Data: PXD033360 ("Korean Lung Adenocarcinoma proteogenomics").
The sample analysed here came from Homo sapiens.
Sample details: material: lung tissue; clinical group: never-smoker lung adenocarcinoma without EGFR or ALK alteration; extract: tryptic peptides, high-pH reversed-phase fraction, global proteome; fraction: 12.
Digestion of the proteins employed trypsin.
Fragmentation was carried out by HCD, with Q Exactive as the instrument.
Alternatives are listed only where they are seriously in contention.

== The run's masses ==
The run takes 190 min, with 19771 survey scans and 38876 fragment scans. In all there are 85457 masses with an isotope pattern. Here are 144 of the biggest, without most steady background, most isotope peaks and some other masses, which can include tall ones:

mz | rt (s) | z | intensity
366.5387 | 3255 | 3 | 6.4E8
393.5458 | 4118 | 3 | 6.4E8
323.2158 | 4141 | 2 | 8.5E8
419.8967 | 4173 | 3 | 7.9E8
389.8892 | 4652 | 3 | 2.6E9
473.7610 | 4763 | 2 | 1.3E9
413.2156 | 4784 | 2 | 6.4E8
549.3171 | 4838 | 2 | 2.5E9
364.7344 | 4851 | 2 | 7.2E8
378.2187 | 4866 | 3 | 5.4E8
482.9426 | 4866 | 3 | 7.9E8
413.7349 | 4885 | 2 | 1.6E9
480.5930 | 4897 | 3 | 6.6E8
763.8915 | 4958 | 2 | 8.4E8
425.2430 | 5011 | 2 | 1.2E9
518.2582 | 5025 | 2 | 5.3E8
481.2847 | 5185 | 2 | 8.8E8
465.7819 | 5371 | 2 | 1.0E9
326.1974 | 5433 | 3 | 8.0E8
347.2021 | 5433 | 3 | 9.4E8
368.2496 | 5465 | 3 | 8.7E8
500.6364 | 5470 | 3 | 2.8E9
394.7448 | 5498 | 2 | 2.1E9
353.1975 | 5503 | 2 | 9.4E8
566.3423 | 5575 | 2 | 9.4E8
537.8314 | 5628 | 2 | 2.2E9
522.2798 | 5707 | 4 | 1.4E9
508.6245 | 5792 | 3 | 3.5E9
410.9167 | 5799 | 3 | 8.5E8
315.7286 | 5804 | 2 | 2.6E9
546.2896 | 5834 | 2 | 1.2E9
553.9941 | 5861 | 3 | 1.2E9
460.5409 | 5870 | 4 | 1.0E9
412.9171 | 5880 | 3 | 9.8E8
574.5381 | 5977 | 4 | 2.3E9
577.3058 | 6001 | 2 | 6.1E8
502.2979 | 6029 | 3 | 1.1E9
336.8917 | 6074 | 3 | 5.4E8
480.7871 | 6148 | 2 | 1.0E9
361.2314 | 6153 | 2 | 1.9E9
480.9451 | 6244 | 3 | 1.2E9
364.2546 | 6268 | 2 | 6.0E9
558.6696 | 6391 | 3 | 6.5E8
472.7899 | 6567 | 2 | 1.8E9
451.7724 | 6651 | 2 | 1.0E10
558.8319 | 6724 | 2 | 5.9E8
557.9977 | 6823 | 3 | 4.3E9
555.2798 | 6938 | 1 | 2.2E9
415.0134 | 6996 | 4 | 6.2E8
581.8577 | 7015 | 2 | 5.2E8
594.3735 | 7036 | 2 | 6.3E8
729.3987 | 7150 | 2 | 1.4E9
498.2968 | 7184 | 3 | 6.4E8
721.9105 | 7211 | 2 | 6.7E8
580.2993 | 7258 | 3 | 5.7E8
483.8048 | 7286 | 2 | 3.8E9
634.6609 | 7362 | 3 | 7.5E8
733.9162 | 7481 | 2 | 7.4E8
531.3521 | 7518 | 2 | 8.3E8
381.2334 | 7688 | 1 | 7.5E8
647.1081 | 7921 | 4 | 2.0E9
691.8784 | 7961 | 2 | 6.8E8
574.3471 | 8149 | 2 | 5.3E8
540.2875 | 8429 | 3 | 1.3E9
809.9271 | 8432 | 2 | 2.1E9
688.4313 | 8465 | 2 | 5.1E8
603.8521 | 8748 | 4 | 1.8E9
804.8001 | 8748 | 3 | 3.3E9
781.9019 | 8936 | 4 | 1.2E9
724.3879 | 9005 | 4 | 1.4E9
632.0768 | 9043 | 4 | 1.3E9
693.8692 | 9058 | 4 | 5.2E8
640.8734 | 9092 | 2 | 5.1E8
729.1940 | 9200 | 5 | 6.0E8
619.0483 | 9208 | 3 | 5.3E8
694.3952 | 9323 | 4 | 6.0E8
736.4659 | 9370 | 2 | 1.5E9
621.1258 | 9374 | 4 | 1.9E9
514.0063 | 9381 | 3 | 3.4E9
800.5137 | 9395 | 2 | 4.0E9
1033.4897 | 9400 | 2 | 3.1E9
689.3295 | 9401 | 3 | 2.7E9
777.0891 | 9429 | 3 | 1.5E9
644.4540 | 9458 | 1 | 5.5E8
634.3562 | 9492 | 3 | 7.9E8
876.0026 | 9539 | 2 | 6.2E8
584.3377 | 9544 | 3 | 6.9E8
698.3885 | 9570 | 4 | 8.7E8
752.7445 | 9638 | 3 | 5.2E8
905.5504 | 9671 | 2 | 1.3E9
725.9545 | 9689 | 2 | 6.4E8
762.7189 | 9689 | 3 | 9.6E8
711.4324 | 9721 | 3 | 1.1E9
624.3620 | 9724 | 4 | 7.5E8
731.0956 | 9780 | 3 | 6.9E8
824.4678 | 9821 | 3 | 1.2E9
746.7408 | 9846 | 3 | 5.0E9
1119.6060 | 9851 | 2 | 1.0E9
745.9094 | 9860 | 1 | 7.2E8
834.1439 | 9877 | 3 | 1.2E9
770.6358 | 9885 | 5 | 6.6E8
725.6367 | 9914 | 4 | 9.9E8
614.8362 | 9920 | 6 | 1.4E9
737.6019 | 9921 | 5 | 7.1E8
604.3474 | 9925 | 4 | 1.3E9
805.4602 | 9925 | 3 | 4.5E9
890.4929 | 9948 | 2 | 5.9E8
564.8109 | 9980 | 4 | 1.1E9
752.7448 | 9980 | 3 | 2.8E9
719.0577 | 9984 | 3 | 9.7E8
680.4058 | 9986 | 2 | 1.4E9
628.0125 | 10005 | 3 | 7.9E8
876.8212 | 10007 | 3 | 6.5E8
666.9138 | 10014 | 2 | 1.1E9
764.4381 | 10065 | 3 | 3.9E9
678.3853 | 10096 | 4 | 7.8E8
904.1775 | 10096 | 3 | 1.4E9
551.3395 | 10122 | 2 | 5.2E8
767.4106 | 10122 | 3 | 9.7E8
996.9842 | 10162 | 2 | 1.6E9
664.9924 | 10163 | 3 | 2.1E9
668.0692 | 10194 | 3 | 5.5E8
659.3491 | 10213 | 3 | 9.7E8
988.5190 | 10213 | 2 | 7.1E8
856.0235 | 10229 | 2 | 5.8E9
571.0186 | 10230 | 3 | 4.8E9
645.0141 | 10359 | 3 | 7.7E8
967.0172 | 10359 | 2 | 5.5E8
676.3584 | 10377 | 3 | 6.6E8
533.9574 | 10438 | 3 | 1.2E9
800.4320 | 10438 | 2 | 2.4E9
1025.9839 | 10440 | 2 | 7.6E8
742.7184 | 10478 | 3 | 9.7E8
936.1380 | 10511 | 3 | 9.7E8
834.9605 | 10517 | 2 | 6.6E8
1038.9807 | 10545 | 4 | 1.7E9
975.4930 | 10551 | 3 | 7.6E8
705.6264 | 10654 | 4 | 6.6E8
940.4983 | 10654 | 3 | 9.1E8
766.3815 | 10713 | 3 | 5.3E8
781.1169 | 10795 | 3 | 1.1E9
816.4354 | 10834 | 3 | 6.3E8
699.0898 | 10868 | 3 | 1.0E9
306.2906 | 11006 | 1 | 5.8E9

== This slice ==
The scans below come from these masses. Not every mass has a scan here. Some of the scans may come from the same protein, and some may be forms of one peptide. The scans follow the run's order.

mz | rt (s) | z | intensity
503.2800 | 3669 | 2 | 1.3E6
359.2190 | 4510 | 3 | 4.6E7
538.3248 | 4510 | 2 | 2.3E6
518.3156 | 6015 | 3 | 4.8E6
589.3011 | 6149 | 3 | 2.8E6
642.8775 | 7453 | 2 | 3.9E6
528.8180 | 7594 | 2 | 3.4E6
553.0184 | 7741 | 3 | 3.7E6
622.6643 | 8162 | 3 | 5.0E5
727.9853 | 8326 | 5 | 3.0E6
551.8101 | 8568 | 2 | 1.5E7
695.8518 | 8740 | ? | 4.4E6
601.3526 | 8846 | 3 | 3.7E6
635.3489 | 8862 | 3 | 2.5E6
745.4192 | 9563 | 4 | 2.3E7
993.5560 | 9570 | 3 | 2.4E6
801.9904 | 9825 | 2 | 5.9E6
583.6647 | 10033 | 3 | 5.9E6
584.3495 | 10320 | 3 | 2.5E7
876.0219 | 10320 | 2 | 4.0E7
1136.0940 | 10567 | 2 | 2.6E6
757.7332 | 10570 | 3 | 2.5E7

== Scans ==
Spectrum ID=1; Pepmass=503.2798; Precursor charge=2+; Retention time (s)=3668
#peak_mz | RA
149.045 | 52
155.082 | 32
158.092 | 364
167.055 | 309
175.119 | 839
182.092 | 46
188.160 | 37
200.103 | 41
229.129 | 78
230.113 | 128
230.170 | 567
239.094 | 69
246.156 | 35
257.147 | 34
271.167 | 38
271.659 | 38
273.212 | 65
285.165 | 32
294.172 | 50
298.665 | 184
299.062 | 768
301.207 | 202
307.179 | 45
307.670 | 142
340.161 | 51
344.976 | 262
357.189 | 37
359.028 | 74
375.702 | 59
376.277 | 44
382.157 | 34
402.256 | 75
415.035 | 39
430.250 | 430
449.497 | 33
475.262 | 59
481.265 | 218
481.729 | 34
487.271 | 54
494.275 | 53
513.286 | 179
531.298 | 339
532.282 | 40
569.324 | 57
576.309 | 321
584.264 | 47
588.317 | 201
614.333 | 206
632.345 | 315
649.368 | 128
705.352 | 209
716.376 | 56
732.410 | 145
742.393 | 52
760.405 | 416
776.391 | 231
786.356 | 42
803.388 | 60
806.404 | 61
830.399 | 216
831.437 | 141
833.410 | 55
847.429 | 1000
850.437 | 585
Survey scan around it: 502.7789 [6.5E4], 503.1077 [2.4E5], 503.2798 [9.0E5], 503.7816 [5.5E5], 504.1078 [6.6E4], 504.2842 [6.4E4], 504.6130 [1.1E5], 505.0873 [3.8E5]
Annotated peaks:
175.12 → y(1) +R
246.16 → y(2) +A
475.26 → y(4) +TQ
576.31 → y(5) +T
705.35 → y(6) +E
301.21 → b(1) +(+229.16)-A
430.25 → b(2) +E
531.30 → b(3) +T
632.35 → b(4) +T
760.41 → b(5) +Q
831.44 → b(6) +A
158.09 → y(1)-NH3
229.13 → y(2)-NH3
357.19 → y(3)-NH3
513.29 → b(3)-H2O
614.33 → b(4)-H2O
742.39 → b(5)-H2O
273.21 → a(1)
402.26 → a(2)
732.41 → a(5)
494.28 → parent-H2O++
200.10 → QA internal
230.11 → TQ internal
230.17 → cleaved tag
Likeliest peptide: (+229.16)-AETTQAR
Posterior probability: 0.99

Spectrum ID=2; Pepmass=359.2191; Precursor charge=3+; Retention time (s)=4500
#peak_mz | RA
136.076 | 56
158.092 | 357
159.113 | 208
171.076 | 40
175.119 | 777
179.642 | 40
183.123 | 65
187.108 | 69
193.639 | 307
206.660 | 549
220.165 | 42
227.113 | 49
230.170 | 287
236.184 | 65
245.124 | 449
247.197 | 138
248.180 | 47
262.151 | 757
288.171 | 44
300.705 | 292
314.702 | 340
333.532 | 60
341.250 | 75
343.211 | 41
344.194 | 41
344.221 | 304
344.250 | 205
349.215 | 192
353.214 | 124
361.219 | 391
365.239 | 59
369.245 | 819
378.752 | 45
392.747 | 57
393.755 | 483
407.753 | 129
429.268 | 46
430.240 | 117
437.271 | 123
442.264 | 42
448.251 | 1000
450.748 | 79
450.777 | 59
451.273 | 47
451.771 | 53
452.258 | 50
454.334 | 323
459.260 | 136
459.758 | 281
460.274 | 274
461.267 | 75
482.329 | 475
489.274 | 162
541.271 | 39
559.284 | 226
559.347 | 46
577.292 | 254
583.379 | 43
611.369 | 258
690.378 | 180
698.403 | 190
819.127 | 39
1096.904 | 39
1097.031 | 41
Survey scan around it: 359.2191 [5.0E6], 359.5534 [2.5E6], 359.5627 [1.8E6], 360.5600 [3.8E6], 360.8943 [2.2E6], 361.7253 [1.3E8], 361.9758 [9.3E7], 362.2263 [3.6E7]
Annotated peaks:
175.12 → y(1) +R
262.15 → y(2) +S
361.22 → y(3) +V
448.25 → y(4) +S
577.29 → y(5) +E
690.38 → y(6) +L
193.64 → b(1)++ +(+229.16)-R
314.70 → b(3)++ +LE
407.75 → b(5)++ +SV
451.27 → b(6)++ +S
158.09 → y(1)-NH3
245.12 → y(2)-NH3
343.21 → y(3)-H2O
344.19 → y(3)-NH3
430.24 → y(4)-H2O
559.28 → y(5)-H2O
482.33 → b(2)-NH3
611.37 → b(3)-NH3
698.40 → b(4)-NH3
349.22 → b(4)-H2O++
442.26 → b(6)-H2O++
353.21 → parent-H2O+++
159.11 → SV-CO internal
187.11 → SV internal
230.17 → cleaved tag
451.77 → b(6)++ iso1
Likeliest peptide: (+229.16)-RLESVSR
Posterior probability: 0.99

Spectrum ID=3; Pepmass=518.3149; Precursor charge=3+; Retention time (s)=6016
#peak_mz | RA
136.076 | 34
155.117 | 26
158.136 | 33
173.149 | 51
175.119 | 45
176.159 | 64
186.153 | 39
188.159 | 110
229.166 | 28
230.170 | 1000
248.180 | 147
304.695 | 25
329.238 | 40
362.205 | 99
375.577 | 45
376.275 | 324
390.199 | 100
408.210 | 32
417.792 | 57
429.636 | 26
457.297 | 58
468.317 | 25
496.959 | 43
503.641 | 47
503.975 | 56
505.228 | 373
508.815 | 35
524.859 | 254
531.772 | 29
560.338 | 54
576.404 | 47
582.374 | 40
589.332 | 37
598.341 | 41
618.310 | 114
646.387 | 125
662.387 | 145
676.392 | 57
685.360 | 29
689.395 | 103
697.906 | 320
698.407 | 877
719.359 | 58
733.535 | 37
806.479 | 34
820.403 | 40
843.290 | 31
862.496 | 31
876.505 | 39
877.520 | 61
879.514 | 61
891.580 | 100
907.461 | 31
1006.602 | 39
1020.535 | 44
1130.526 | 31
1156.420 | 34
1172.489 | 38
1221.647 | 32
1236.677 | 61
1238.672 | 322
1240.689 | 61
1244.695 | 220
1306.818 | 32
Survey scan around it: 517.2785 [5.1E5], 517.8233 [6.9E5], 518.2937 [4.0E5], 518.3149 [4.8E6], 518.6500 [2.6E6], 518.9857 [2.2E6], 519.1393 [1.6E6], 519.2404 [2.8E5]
Annotated peaks:
376.28 → y(1) +K(+229.16)
733.54 → y(2) +K(+229.16)
417.79 → y(3)++ +T
468.32 → y(4)++ +T
524.86 → y(5)++ +L
582.37 → y(6)++ +D
390.20 → b(1) +(+229.16)-C(+57.02)
505.23 → b(2) +D
618.31 → b(3) +L
719.36 → b(4) +T
820.40 → b(5) +T
589.33 → b(6)++ +K(+229.16)
362.21 → a(1)
230.17 → cleaved tag
Likeliest peptide: (+229.16)-C(+57.02)DLTTK(+229.16)K(+229.16)
Posterior probability: 0.99

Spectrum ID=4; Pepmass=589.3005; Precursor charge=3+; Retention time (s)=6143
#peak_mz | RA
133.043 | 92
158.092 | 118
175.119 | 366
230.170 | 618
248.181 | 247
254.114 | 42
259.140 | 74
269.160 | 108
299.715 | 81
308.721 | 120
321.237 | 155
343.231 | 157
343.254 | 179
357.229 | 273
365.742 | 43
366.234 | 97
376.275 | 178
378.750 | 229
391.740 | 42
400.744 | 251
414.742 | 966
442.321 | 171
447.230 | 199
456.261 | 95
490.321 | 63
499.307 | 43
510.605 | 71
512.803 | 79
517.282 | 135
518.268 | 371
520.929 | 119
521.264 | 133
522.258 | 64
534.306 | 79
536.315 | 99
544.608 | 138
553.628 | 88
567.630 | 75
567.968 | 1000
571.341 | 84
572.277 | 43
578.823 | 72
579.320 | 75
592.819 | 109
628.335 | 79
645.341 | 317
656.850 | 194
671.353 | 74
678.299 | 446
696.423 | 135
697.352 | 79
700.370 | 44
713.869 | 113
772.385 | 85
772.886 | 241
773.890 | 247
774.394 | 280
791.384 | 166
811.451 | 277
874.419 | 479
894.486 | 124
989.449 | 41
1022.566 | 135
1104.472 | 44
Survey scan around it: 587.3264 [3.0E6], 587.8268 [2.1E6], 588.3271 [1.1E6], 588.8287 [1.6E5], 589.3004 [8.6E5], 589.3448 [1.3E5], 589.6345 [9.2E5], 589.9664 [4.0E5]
Annotated peaks:
175.12 → y(1) +R
447.23 → y(4) +GNT
518.27 → y(5) +A
678.30 → y(6) +C(+57.02)
791.38 → y(7) +L
343.25 → b(1) +(+229.16)-I
442.32 → b(2) +V
299.72 → b(3)++ +R
357.23 → b(4)++ +D
414.74 → b(5)++ +D
158.09 → y(1)-NH3
259.14 → y(2)-NH3
874.42 → y(8)-CH4SO
989.45 → y(9)-CH4SO
1104.47 → y(10)-CH4SO
696.42 → b(4)-NH3
811.45 → b(5)-NH3
567.97 → parent-CH4SO+++
133.04 → imm(C(cam))
230.17 → cleaved tag
Likeliest peptide: (+229.16)-IVRDDM(+15.99)LC(+57.02)AGNTR
Posterior probability: 0.99

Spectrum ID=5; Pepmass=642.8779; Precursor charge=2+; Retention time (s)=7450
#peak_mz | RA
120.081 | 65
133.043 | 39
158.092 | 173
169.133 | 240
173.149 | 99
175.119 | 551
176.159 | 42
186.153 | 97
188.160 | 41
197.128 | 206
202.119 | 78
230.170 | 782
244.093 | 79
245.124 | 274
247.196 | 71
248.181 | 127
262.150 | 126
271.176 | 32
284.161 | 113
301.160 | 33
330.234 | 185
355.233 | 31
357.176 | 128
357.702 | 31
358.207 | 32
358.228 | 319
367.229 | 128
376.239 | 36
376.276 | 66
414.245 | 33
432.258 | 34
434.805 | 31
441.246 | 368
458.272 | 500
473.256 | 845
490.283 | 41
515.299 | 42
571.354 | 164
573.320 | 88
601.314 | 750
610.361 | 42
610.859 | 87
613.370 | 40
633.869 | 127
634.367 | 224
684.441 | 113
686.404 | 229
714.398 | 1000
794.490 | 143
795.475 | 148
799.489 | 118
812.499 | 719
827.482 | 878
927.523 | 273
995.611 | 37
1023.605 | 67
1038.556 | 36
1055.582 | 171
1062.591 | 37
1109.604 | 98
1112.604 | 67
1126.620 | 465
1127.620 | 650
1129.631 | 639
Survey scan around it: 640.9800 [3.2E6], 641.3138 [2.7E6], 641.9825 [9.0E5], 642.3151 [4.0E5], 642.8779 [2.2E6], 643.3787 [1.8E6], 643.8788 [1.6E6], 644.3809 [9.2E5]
Annotated peaks:
175.12 → y(1) +R
262.15 → y(2) +S
458.27 → y(4) +PV
571.35 → y(5) +L
684.44 → y(6) +L
812.50 → y(7) +Q
927.52 → y(8) +D
358.23 → b(1) +(+229.16)-Q
473.26 → b(2) +D
601.31 → b(3) +Q
714.40 → b(4) +L
827.48 → b(5) +L
1023.61 → b(7) +PV
158.09 → y(1)-NH3
245.12 → y(2)-NH3
441.25 → y(4)-NH3
794.49 → y(7)-H2O
795.48 → y(7)-NH3
330.23 → a(1)
573.32 → a(3)
686.40 → a(4)
799.49 → a(5)
995.61 → a(7)
633.87 → parent-H2O++
634.37 → parent-NH3++
169.13 → PV-CO internal
197.13 → PV internal
244.09 → DQ internal
284.16 → PVS internal
355.23 → QLL internal
357.18 → DQL internal
230.17 → cleaved tag
Likeliest peptide: (+229.16)-QDQLLPVSR
Posterior probability: 0.99

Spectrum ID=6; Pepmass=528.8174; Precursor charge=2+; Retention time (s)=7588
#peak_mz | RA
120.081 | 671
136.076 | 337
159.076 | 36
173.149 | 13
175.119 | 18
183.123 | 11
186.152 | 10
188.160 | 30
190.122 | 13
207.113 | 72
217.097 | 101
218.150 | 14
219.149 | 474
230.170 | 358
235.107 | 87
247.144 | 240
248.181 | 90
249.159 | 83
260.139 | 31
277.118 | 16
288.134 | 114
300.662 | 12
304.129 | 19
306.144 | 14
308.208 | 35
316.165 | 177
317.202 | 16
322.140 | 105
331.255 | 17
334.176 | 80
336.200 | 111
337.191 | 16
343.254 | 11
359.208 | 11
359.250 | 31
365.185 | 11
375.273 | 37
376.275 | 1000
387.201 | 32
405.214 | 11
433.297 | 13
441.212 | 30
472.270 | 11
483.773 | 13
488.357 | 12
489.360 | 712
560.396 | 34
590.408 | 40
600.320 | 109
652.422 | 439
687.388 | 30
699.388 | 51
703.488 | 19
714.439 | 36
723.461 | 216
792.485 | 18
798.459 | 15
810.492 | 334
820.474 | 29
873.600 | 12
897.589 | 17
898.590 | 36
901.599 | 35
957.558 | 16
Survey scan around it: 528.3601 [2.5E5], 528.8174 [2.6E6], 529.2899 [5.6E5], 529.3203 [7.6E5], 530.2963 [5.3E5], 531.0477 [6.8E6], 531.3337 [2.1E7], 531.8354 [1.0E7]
Annotated peaks:
376.28 → y(1) +K(+229.16)
489.36 → y(2) +I
652.42 → y(3) +Y
723.46 → y(4) +A
810.49 → y(5) +S
957.56 → y(6) +F
247.14 → b(2) +VF
334.18 → b(3) +S
405.21 → b(4) +A
359.25 → y(1)-NH3
792.49 → y(5)-H2O
316.17 → b(3)-H2O
387.20 → b(4)-H2O
219.15 → a(2)
159.08 → SA internal
207.11 → FS-CO internal
217.10 → FS-H2O internal
235.11 → FS internal
288.13 → FSA-H2O internal
304.13 → SAY-H2O internal
306.14 → FSA internal
322.14 → SAY internal
120.08 → imm(F)
136.08 → imm(Y)
230.17 → cleaved tag
Likeliest peptide: VFSAYIK(+229.16)
Posterior probability: 0.99

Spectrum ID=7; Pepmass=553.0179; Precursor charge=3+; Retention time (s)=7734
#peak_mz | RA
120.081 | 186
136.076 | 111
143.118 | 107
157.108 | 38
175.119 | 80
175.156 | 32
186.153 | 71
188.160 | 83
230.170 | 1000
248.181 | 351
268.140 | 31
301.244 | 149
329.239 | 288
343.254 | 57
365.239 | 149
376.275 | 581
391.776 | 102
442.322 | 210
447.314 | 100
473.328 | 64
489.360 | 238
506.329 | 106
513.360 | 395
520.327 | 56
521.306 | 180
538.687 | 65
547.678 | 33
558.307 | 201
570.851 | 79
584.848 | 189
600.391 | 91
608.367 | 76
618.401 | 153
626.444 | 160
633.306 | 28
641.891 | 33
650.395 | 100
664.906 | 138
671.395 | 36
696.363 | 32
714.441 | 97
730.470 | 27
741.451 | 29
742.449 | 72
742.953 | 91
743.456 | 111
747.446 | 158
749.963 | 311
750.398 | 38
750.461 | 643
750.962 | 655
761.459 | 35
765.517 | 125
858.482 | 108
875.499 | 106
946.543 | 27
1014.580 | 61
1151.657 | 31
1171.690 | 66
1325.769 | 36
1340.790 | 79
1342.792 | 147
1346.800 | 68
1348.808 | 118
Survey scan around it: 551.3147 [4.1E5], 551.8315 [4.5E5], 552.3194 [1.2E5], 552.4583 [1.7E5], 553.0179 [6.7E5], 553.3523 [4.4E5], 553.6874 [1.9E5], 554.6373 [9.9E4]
Annotated peaks:
376.28 → y(1) +K(+229.16)
489.36 → y(2) +L
618.40 → y(3) +E
747.45 → y(4) +E
875.50 → y(5) +Q
608.37 → y(8)++ +AIR
664.91 → y(9)++ +L
329.24 → b(1) +(+229.16)-V
442.32 → b(2) +L
513.36 → b(3) +A
626.44 → b(4) +I
391.78 → b(5)++ +R
520.33 → b(7)++ +QE
584.85 → b(8)++ +E
600.39 → y(3)-H2O
858.48 → y(5)-NH3
1014.58 → y(6)-NH3
765.52 → b(5)-NH3
1151.66 → b(8)-NH3
301.24 → a(1)
230.17 → cleaved tag
Likeliest peptide: (+229.16)-VLAIRQEELK(+229.16)
Posterior probability: 0.99

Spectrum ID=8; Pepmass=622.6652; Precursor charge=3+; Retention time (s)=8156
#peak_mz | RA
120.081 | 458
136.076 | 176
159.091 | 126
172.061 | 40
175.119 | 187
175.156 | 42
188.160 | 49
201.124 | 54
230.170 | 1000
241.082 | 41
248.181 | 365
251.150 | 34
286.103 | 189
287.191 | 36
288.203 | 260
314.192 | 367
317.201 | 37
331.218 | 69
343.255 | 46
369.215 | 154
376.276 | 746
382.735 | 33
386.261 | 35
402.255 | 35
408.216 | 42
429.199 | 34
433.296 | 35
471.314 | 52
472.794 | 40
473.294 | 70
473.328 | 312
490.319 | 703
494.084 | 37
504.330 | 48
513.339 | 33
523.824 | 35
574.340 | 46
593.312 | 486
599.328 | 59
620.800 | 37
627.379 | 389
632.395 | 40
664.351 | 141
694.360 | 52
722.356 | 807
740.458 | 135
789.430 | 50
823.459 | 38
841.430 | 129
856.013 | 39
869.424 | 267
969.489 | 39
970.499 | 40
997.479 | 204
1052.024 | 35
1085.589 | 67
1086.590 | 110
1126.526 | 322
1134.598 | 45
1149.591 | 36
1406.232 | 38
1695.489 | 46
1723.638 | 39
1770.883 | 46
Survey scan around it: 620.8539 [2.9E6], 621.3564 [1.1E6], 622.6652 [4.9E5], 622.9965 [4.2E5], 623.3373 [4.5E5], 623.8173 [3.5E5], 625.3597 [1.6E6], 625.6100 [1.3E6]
Annotated peaks:
376.28 → y(1) +K(+229.16)
490.32 → y(2) +N
627.38 → y(3) +H
314.19 → y(3)++
740.46 → y(4) +L
331.22 → b(1) +(+229.16)-T
593.31 → b(3) +FD
722.36 → b(4) +E
869.42 → b(5) +F
997.48 → b(6) +Q
1126.53 → b(7) +E
473.29 → y(2)-NH3
694.36 → a(4)
841.43 → a(5)
969.49 → a(6)
251.15 → LH internal
120.08 → imm(F)
230.17 → cleaved tag
970.50 → a(6) iso1
Likeliest peptide: (+229.16)-TFDEFQELHNK(+229.16)
Posterior probability: 0.99

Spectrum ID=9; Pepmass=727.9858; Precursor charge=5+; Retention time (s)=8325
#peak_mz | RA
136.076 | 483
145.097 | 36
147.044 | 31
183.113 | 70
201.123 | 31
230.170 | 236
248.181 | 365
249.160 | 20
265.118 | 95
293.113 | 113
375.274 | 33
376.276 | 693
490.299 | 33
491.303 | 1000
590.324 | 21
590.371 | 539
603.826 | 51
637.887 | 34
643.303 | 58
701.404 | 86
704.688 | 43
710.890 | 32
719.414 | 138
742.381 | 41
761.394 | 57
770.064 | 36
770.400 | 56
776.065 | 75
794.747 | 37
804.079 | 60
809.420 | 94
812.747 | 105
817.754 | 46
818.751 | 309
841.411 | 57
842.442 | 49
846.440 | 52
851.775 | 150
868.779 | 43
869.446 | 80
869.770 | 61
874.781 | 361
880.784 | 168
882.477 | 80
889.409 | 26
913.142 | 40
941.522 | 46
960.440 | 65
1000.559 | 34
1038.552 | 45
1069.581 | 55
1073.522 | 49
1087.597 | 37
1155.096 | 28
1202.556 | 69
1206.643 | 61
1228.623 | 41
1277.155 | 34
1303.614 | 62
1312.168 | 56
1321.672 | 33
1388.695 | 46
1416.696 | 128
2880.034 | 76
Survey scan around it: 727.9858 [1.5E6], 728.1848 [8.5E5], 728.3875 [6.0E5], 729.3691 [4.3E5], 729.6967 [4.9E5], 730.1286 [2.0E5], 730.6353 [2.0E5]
Annotated peaks:
376.28 → y(1) +K(+229.16)
491.30 → y(2) +D
590.37 → y(3) +V
719.41 → y(4) +E
882.48 → y(5) +Y
704.69 → b(17)+++
742.38 → b(18)+++ +I
776.07 → b(19)+++ +T
818.75 → b(20)+++ +Q
1277.16 → b(21)++ +V
851.78 → b(21)+++
880.78 → b(22)+++ +S
701.40 → y(4)-H2O
1312.17 → b(22)-NH3++
183.11 → SI-H2O internal
201.12 → SI internal
265.12 → YE-CO internal
293.11 → YE internal
136.08 → imm(Y)
230.17 → cleaved tag
Likeliest peptide: (+229.16)-ATTEDRNTALETLHQNSITQVSIYEVDK(+229.16) picked at isotope +1
Posterior probability: 0.90

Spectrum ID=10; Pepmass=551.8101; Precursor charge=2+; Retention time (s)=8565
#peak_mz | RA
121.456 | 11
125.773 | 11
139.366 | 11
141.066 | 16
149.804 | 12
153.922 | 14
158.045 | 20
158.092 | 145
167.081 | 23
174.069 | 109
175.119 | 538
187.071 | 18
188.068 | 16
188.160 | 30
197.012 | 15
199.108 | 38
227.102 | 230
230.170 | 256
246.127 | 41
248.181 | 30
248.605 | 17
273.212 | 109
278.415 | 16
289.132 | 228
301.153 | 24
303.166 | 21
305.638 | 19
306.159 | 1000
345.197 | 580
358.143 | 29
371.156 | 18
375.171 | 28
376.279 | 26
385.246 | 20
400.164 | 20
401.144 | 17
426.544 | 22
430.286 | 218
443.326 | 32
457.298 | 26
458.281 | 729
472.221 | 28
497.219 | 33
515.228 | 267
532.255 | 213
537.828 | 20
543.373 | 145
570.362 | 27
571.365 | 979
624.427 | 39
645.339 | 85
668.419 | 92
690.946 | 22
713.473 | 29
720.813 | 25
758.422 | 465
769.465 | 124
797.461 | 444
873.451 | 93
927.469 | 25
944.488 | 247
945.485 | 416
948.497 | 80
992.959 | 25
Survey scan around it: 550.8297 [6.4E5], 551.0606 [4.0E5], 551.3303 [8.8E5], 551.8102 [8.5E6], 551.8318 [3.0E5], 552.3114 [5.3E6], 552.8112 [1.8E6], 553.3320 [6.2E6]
Annotated peaks:
175.12 → y(1) +R
306.16 → y(2) +M
532.26 → y(4) +PE
645.34 → y(5) +L
758.42 → y(6) +L
345.20 → b(1) +(+229.16)-D
458.28 → b(2) +L
571.37 → b(3) +L
668.42 → b(4) +P
797.46 → b(5) +E
158.09 → y(1)-NH3
289.13 → y(2)-NH3
515.23 → y(4)-NH3
430.29 → a(2)
543.37 → a(3)
769.47 → a(5)
199.11 → PE-CO internal
227.10 → PE internal
358.14 → PEM internal
230.17 → cleaved tag
Likeliest peptide: (+229.16)-DLLPEMR
Posterior probability: 0.99

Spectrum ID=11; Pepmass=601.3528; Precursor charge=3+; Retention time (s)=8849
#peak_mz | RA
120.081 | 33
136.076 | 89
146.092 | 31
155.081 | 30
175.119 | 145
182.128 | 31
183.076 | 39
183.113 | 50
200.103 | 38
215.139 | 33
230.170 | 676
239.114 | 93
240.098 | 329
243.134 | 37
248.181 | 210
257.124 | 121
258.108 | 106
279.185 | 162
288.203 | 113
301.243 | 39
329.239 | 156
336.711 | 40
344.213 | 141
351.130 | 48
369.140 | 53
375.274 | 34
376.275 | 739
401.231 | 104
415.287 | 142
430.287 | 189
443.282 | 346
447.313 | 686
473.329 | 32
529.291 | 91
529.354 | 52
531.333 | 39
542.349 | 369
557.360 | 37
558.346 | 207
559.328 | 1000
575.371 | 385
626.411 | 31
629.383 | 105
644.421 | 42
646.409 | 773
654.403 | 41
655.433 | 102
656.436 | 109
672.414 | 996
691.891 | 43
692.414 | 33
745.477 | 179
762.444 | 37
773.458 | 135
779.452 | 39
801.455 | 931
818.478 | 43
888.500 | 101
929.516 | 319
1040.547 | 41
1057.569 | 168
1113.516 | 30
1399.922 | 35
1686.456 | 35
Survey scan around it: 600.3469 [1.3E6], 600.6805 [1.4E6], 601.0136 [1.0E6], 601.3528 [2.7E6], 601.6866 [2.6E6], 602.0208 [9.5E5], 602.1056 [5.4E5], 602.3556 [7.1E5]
Annotated peaks:
376.28 → y(1) +K(+229.16)
447.31 → y(2) +A
575.37 → y(3) +Q
646.41 → y(4) +A
745.48 → y(5) +V
329.24 → b(1) +(+229.16)-V
430.29 → b(2) +T
559.33 → b(3) +E
672.41 → b(4) +L
801.46 → b(5) +E
929.52 → b(6) +Q
1057.57 → b(7) +Q
557.36 → y(3)-H2O
558.35 → y(3)-NH3
629.38 → y(4)-NH3
654.40 → b(4)-H2O
1040.55 → b(7)-NH3
301.24 → a(1)
531.33 → a(3)
644.42 → a(4)
773.46 → a(5)
200.10 → AQ internal
215.14 → EL-CO internal
240.10 → EQ-H2O internal
243.13 → EL internal
257.12 → QQ internal
258.11 → EQ internal
230.17 → cleaved tag
Likeliest peptide: (+229.16)-VTELEQQVAQAK(+229.16)
Posterior probability: 0.99

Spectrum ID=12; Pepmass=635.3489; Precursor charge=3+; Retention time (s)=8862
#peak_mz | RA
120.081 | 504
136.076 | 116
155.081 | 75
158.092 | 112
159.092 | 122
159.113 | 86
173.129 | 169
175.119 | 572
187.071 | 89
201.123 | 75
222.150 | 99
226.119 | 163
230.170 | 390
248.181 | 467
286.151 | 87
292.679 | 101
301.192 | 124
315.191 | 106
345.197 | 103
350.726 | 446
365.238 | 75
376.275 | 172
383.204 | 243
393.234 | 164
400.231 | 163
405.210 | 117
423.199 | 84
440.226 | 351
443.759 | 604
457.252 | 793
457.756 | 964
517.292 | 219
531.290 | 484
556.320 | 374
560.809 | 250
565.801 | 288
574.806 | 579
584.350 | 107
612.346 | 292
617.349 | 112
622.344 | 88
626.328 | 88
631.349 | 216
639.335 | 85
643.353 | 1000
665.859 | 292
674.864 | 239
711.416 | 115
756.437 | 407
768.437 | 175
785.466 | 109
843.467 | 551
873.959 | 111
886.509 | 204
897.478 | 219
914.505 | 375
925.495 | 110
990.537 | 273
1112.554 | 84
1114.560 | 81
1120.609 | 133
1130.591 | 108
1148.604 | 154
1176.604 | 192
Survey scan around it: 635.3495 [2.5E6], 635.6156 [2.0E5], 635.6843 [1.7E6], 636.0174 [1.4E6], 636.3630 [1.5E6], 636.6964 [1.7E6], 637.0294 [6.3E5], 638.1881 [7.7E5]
Annotated peaks:
175.12 → y(1) +R
400.23 → y(3) +PQ
457.25 → y(4) +G
556.32 → y(5) +V
643.35 → y(6) +S
756.44 → y(7) +L
843.47 → y(8) +S
990.54 → y(9) +F
1176.60 → y(11) +GE
222.15 → b(2)++ +(+229.16)-RG
315.19 → b(3)++ +W
785.47 → b(5) +VG
393.23 → b(5)++
914.51 → b(6) +E
457.76 → b(6)++
531.29 → b(7)++ +F
1148.60 → b(8) +S
574.81 → b(8)++
631.35 → b(9)++ +L
674.86 → b(10)++ +S
158.09 → y(1)-NH3
286.15 → y(2)-NH3
383.20 → y(3)-NH3
440.23 → y(4)-NH3
626.33 → y(6)-NH3
612.35 → b(3)-NH3
711.42 → b(4)-NH3
768.44 → b(5)-NH3
897.48 → b(6)-NH3
1130.59 → b(8)-H2O
565.80 → b(8)-H2O++
622.34 → b(9)-H2O++
665.86 → b(10)-H2O++
886.51 → a(6)
1120.61 → a(8)
155.08 → GP internal
173.13 → SL-CO internal
187.07 → GE internal
201.12 → SL internal
226.12 → PQ internal
120.08 → imm(F)
159.09 → imm(W)
230.17 → cleaved tag
Likeliest peptide: (+229.16)-RGWVGEFSLSVGPQR
Posterior probability: 0.99

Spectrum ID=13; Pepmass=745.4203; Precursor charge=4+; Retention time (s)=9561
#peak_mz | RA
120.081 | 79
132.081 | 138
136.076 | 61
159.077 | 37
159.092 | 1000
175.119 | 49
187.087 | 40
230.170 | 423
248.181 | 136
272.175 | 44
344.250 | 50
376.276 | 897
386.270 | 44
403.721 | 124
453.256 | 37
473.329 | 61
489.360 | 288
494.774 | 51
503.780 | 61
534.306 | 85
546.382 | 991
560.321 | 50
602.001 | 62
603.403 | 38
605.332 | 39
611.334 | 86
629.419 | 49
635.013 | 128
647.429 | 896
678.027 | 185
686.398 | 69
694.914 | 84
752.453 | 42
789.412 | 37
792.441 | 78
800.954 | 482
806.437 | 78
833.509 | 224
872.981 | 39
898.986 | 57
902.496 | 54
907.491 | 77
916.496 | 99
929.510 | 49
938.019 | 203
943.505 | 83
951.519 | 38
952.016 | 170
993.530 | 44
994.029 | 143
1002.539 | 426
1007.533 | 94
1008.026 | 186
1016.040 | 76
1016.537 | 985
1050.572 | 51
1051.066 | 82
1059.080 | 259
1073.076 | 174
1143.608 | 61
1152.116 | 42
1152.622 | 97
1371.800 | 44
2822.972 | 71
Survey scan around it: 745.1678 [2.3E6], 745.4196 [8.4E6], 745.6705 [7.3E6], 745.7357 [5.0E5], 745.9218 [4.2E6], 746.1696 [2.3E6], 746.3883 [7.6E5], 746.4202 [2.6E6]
Annotated peaks:
376.28 → y(1) +K(+229.16)
489.36 → y(2) +I
546.38 → y(3) +G
647.43 → y(4) +T
833.51 → y(5) +W
386.27 → b(1) +(+229.16)-R
806.44 → b(5)
403.72 → b(5)++
453.26 → b(6)++ +V
503.78 → b(7)++ +T
560.32 → b(8)++ +L
694.91 → b(10)++ +LR
800.95 → b(12)++ +PD
534.31 → b(12)+++
872.98 → b(14)++ +GS
916.50 → b(15)++ +S
611.33 → b(15)+++
952.02 → b(16)++ +A
635.01 → b(16)+++
1016.54 → b(17)++ +E
678.03 → b(17)+++
1073.08 → b(18)++ +L
629.42 → y(4)-H2O
789.41 → b(5)-NH3
494.77 → b(7)-H2O++
1371.80 → b(10)-NH3
686.40 → b(10)-NH3++
792.44 → b(12)-NH3++
907.49 → b(15)-H2O++
943.51 → b(16)-NH3++
1007.53 → b(17)-H2O++
1008.03 → b(17)-NH3++
159.08 → SA internal
120.08 → imm(F)
159.09 → imm(W)
230.17 → cleaved tag
Likeliest peptide: (+229.16)-RGSFEVTLLRPDGSSAELWTGIK(+229.16) picked at isotope +1
Posterior probability: 0.99

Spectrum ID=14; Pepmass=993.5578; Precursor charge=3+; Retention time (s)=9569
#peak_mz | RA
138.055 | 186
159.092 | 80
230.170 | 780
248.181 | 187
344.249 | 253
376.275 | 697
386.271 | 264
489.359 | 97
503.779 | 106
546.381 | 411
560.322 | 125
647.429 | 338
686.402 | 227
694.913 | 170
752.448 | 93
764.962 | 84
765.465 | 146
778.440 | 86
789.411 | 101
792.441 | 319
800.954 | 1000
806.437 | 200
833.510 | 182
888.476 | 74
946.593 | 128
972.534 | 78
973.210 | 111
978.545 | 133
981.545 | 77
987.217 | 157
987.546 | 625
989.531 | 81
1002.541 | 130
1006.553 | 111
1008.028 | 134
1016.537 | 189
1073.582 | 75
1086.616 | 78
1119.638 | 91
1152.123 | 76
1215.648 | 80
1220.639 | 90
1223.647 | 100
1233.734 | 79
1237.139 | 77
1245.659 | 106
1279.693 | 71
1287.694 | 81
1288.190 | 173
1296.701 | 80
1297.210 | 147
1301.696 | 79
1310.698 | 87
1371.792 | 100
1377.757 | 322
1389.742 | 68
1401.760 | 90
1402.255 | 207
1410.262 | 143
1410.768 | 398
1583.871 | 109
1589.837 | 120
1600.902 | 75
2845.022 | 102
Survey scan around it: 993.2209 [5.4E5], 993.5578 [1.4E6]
Annotated peaks:
376.28 → y(1) +K(+229.16)
489.36 → y(2) +I
546.38 → y(3) +G
647.43 → y(4) +T
833.51 → y(5) +W
946.59 → y(6) +L
1377.76 → y(11)
1589.84 → y(13) +PD
1086.62 → y(18)++
1296.70 → y(22)++
386.27 → b(1) +(+229.16)-R
806.44 → b(5)
1006.55 → b(7) +VT
503.78 → b(7)++
1119.64 → b(8) +L
560.32 → b(8)++
694.91 → b(10)++ +LR
1600.90 → b(12) +PD
800.95 → b(12)++
1016.54 → b(17)++
1301.70 → b(22)++
1287.69 → y(22)-H2O++
1288.19 → y(22)-NH3++
789.41 → b(5)-NH3
888.48 → b(6)-NH3
989.53 → b(7)-NH3
1371.79 → b(10)-NH3
686.40 → b(10)-NH3++
1583.87 → b(12)-NH3
792.44 → b(12)-NH3++
1008.03 → b(17)-NH3++
778.44 → a(5)
987.22 → parent-H2O+++
987.55 → parent-NH3+++
159.09 → imm(W)
230.17 → cleaved tag
1297.21 → y(22)++ iso1
Likeliest peptide: (+229.16)-RGSFEVTLLRPDGSSAELWTGIK(+229.16) picked at isotope +1
Posterior probability: 0.99

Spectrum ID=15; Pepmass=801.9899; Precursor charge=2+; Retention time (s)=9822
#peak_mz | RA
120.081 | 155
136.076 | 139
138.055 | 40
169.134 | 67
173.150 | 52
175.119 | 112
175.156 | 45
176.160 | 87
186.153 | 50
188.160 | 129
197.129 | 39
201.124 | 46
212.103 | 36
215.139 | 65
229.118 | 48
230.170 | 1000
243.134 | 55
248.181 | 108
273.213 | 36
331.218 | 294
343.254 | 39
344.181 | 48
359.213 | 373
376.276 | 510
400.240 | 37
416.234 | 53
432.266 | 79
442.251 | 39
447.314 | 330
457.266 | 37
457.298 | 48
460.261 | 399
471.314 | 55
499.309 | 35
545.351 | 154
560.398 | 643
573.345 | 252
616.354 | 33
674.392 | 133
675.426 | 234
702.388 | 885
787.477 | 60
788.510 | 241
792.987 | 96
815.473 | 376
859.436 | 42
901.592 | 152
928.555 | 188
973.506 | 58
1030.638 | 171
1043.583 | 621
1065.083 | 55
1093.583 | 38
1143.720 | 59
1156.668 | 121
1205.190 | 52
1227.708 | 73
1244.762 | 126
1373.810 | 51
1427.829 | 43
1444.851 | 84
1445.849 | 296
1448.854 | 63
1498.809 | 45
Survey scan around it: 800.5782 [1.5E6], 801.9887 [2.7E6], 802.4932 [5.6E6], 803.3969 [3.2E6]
Annotated peaks:
376.28 → y(1) +K(+229.16)
447.31 → y(2) +A
560.40 → y(3) +L
675.43 → y(4) +D
788.51 → y(5) +I
901.59 → y(6) +I
1030.64 → y(7) +E
1143.72 → y(8) +I
1244.76 → y(9) +T
359.21 → b(1) +(+229.16)-E
460.26 → b(2) +T
573.35 → b(3) +I
702.39 → b(4) +E
815.47 → b(5) +I
928.56 → b(6) +I
1043.58 → b(7) +D
1156.67 → b(8) +L
1227.71 → b(9) +A
442.25 → b(2)-H2O
331.22 → a(1)
432.27 → a(2)
545.35 → a(3)
674.39 → a(4)
787.48 → a(5)
792.99 → parent-H2O++
197.13 → TI-H2O internal
201.12 → ID-CO internal
215.14 → TI internal
229.12 → ID internal
243.13 → IE internal
344.18 → TIE internal
457.27 → TIEI internal
230.17 → cleaved tag
Likeliest peptide: (+229.16)-ETIEIIDLAK(+229.16)
Posterior probability: 0.99

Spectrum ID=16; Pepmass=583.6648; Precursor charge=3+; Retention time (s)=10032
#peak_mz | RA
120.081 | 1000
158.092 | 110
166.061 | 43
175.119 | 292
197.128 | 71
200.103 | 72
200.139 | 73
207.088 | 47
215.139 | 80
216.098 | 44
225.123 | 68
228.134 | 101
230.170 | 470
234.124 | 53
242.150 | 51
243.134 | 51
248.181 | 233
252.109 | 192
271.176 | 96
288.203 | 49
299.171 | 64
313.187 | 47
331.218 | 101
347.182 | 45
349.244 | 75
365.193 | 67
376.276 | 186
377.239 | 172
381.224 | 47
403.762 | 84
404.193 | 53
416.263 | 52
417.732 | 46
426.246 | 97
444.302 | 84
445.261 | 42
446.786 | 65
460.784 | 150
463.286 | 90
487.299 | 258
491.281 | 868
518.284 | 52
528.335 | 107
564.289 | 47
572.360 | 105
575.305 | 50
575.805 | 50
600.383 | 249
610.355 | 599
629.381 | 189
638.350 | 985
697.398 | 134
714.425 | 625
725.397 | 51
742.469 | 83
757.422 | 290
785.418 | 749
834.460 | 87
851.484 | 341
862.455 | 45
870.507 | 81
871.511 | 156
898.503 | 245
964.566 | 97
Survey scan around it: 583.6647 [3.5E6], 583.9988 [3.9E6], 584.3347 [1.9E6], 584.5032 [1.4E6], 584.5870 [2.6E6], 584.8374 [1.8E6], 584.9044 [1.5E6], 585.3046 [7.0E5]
Annotated peaks:
175.12 → y(1) +R
288.20 → y(2) +L
416.26 → y(3) +Q
487.30 → y(4) +A
600.38 → y(5) +L
714.43 → y(6) +N
851.48 → y(7) +H
426.25 → y(7)++
964.57 → y(8) +I
377.24 → b(1) +(+229.16)-F
491.28 → b(2) +N
638.35 → b(3) +F
785.42 → b(4) +F
898.50 → b(5) +I
518.28 → b(6)++ +H
575.31 → b(7)++ +N
158.09 → y(1)-NH3
271.18 → y(2)-NH3
697.40 → y(6)-NH3
834.46 → y(7)-NH3
417.73 → y(7)-NH3++
349.24 → a(1)
463.29 → a(2)
610.36 → a(3)
757.42 → a(4)
870.51 → a(5)
200.10 → AQ internal
200.14 → NL-CO internal
228.13 → NL internal
242.15 → QL internal
252.11 → HN internal
299.17 → NLA internal
313.19 → LAQ internal
365.19 → IHN internal
120.08 → imm(F)
230.17 → cleaved tag
575.81 → b(7)++ iso1
Likeliest peptide: (+229.16)-FNFFIHNLAQLR
Posterior probability: 0.99

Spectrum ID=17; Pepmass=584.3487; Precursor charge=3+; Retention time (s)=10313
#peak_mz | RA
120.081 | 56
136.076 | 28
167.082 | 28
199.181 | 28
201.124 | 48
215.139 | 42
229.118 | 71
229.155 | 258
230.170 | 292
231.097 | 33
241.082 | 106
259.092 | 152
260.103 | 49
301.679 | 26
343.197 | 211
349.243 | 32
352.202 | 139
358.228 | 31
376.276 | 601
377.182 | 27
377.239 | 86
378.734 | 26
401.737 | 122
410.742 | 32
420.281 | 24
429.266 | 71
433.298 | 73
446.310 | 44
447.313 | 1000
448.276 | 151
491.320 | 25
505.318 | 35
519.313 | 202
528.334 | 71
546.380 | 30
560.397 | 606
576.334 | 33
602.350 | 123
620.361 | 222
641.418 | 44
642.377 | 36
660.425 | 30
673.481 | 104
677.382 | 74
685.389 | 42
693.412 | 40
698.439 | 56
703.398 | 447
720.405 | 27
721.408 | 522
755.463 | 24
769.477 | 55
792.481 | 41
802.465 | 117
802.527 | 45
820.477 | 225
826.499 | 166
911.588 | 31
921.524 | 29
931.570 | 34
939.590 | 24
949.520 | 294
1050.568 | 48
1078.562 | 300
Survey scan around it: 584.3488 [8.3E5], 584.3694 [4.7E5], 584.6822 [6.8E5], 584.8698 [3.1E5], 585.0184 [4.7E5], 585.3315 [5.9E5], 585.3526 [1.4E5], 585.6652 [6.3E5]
Annotated peaks:
376.28 → y(1) +K(+229.16)
447.31 → y(2) +A
560.40 → y(3) +L
673.48 → y(4) +I
802.53 → y(5) +E
931.57 → y(6) +E
377.24 → b(1) +(+229.16)-F
448.28 → b(2) +A
519.31 → b(3) +A
620.36 → b(4) +T
721.41 → b(5) +T
820.48 → b(6) +V
949.52 → b(7) +E
1078.56 → b(8) +E
602.35 → b(4)-H2O
703.40 → b(5)-H2O
802.47 → b(6)-H2O
349.24 → a(1)
420.28 → a(2)
491.32 → a(3)
693.41 → a(5)
792.48 → a(6)
921.52 → a(7)
1050.57 → a(8)
201.12 → TV internal
229.12 → VE internal
231.10 → EE-CO internal
241.08 → EE-H2O internal
259.09 → EE internal
120.08 → imm(F)
230.17 → cleaved tag
Likeliest peptide: (+229.16)-FAATTVEEILAK(+229.16)
Posterior probability: 0.99

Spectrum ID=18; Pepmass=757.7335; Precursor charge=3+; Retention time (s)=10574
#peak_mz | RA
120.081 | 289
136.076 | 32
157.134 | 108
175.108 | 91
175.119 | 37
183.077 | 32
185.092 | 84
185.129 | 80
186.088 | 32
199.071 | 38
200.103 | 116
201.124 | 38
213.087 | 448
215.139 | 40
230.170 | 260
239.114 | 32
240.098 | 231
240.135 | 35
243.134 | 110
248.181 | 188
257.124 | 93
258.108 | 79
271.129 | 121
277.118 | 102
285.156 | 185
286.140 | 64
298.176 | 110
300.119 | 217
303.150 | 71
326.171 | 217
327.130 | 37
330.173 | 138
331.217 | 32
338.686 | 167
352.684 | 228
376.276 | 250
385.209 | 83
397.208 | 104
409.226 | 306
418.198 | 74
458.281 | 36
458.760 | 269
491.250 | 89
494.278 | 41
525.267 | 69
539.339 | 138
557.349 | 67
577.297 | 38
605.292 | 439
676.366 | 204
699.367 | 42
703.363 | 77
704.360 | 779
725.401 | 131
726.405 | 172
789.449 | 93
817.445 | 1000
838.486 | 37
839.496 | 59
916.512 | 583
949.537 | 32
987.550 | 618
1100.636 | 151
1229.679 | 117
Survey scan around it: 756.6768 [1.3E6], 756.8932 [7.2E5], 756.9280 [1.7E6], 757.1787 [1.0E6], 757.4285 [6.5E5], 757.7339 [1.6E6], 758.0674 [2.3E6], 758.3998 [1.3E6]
Annotated peaks:
175.11 → y(2) +GV
699.37 → y(7)
331.22 → b(1) +(+229.16)-T
491.25 → b(2) +C(+57.02)
605.29 → b(3) +N
704.36 → b(4) +V
817.45 → b(5) +L
916.51 → b(6) +V
987.55 → b(7) +A
1100.64 → b(8) +L
1229.68 → b(9) +E
285.16 → y(3)-H2O
286.14 → y(3)-NH3
577.30 → a(3)
676.37 → a(4)
789.45 → a(5)
257.12 → AQG internal
300.12 → SPD internal
326.17 → PDI internal
397.21 → PDIA internal
525.27 → PDIAQ internal
230.17 → cleaved tag
Likeliest peptide: (+229.16)-TC(+57.02)NVLVALEQQSPDIAQGV
Posterior probability: 0.99

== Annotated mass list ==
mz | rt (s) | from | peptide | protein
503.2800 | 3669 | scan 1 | (+229.16)-AETTQAR | TNKS1BP1
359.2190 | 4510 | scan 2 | (+229.16)-RLESVSR | ABCC1 (or a close relative)
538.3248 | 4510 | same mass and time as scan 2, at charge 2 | (+229.16)-RLESVSR | ABCC1 (or a close relative)
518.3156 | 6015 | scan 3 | (+229.16)-C(+57.02)DLTTK(+229.16)K(+229.16) | RAB1A
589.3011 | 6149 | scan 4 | (+229.16)-IVRDDM(+15.99)LC(+57.02)AGNTR | TPSB2 (or a close relative)
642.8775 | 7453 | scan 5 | (+229.16)-QDQLLPVSR | TPSB2 (or a close relative)
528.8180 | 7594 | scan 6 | VFSAYIK(+229.16) | ARPC1A
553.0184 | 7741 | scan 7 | (+229.16)-VLAIRQEELK(+229.16) | ABCC1
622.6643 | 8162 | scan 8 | (+229.16)-TFDEFQELHNK(+229.16) | PIK3C2A
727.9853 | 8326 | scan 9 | (+229.16)-ATTEDRNTALETLHQNSITQVSIYEVDK(+229.16) picked at isotope +1 | ARPC1A
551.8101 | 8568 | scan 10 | (+229.16)-DLLPEMR | RNASET2
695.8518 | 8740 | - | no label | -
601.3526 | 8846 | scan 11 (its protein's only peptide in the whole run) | (+229.16)-VTELEQQVAQAK(+229.16) | SH3BP5L (rests on one peptide)
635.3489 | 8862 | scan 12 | (+229.16)-RGWVGEFSLSVGPQR | TNKS1BP1
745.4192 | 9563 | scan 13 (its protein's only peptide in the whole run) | (+229.16)-RGSFEVTLLRPDGSSAELWTGIK(+229.16) picked at isotope +1 | SELENOH (rests on one peptide)
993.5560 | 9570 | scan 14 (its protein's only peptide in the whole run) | (+229.16)-RGSFEVTLLRPDGSSAELWTGIK(+229.16) picked at isotope +1 | SELENOH (rests on one peptide)
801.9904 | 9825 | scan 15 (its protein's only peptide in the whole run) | (+229.16)-ETIEIIDLAK(+229.16) | KIF21A (rests on one peptide)
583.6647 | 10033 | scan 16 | (+229.16)-FNFFIHNLAQLR | PIK3C2A
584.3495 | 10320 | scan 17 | (+229.16)-FAATTVEEILAK(+229.16) | TNKS1BP1
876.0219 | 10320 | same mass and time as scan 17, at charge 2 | (+229.16)-FAATTVEEILAK(+229.16) | TNKS1BP1
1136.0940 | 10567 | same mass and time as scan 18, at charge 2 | (+229.16)-TC(+57.02)NVLVALEQQSPDIAQGV | MAT2A
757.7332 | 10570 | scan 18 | (+229.16)-TC(+57.02)NVLVALEQQSPDIAQGV | MAT2A

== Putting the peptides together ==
- Scans 1, 12 and 17: 3 peptides of 182 kDa tankyrase-1-binding protein (TNKS1BP1, Q9C0C2). These scans cover residues 156-167, 656-662 and 1084-1098 of its 1729 residues.
- Scans 2 and 7: 2 peptides of Multidrug resistance-associated protein 1 (ABCC1, P33527). These scans cover residues 528-537 and 1142-1148 of its 1531 residues. 1 of the peptides could also come from a close relative.
- Scans 4 and 5: 2 peptides of Tryptase beta-2 (TPSB2, P20231). These scans cover residues 98-106 and 204-216 of its 275 residues. Each could also come from a close relative.
- Scans 6 and 9: 2 peptides of Actin-related protein 2/3 complex subunit 1A (ARPC1A, Q92747). These scans cover residues 168-174 and 310-337 of its 370 residues.
- Scans 8 and 16: 2 peptides of Phosphatidylinositol 4-phosphate 3-kinase C2 domain-containing subunit alpha (PIK3C2A, O00443). These scans cover residues 1386-1397 and 1462-1472 of its 1686 residues.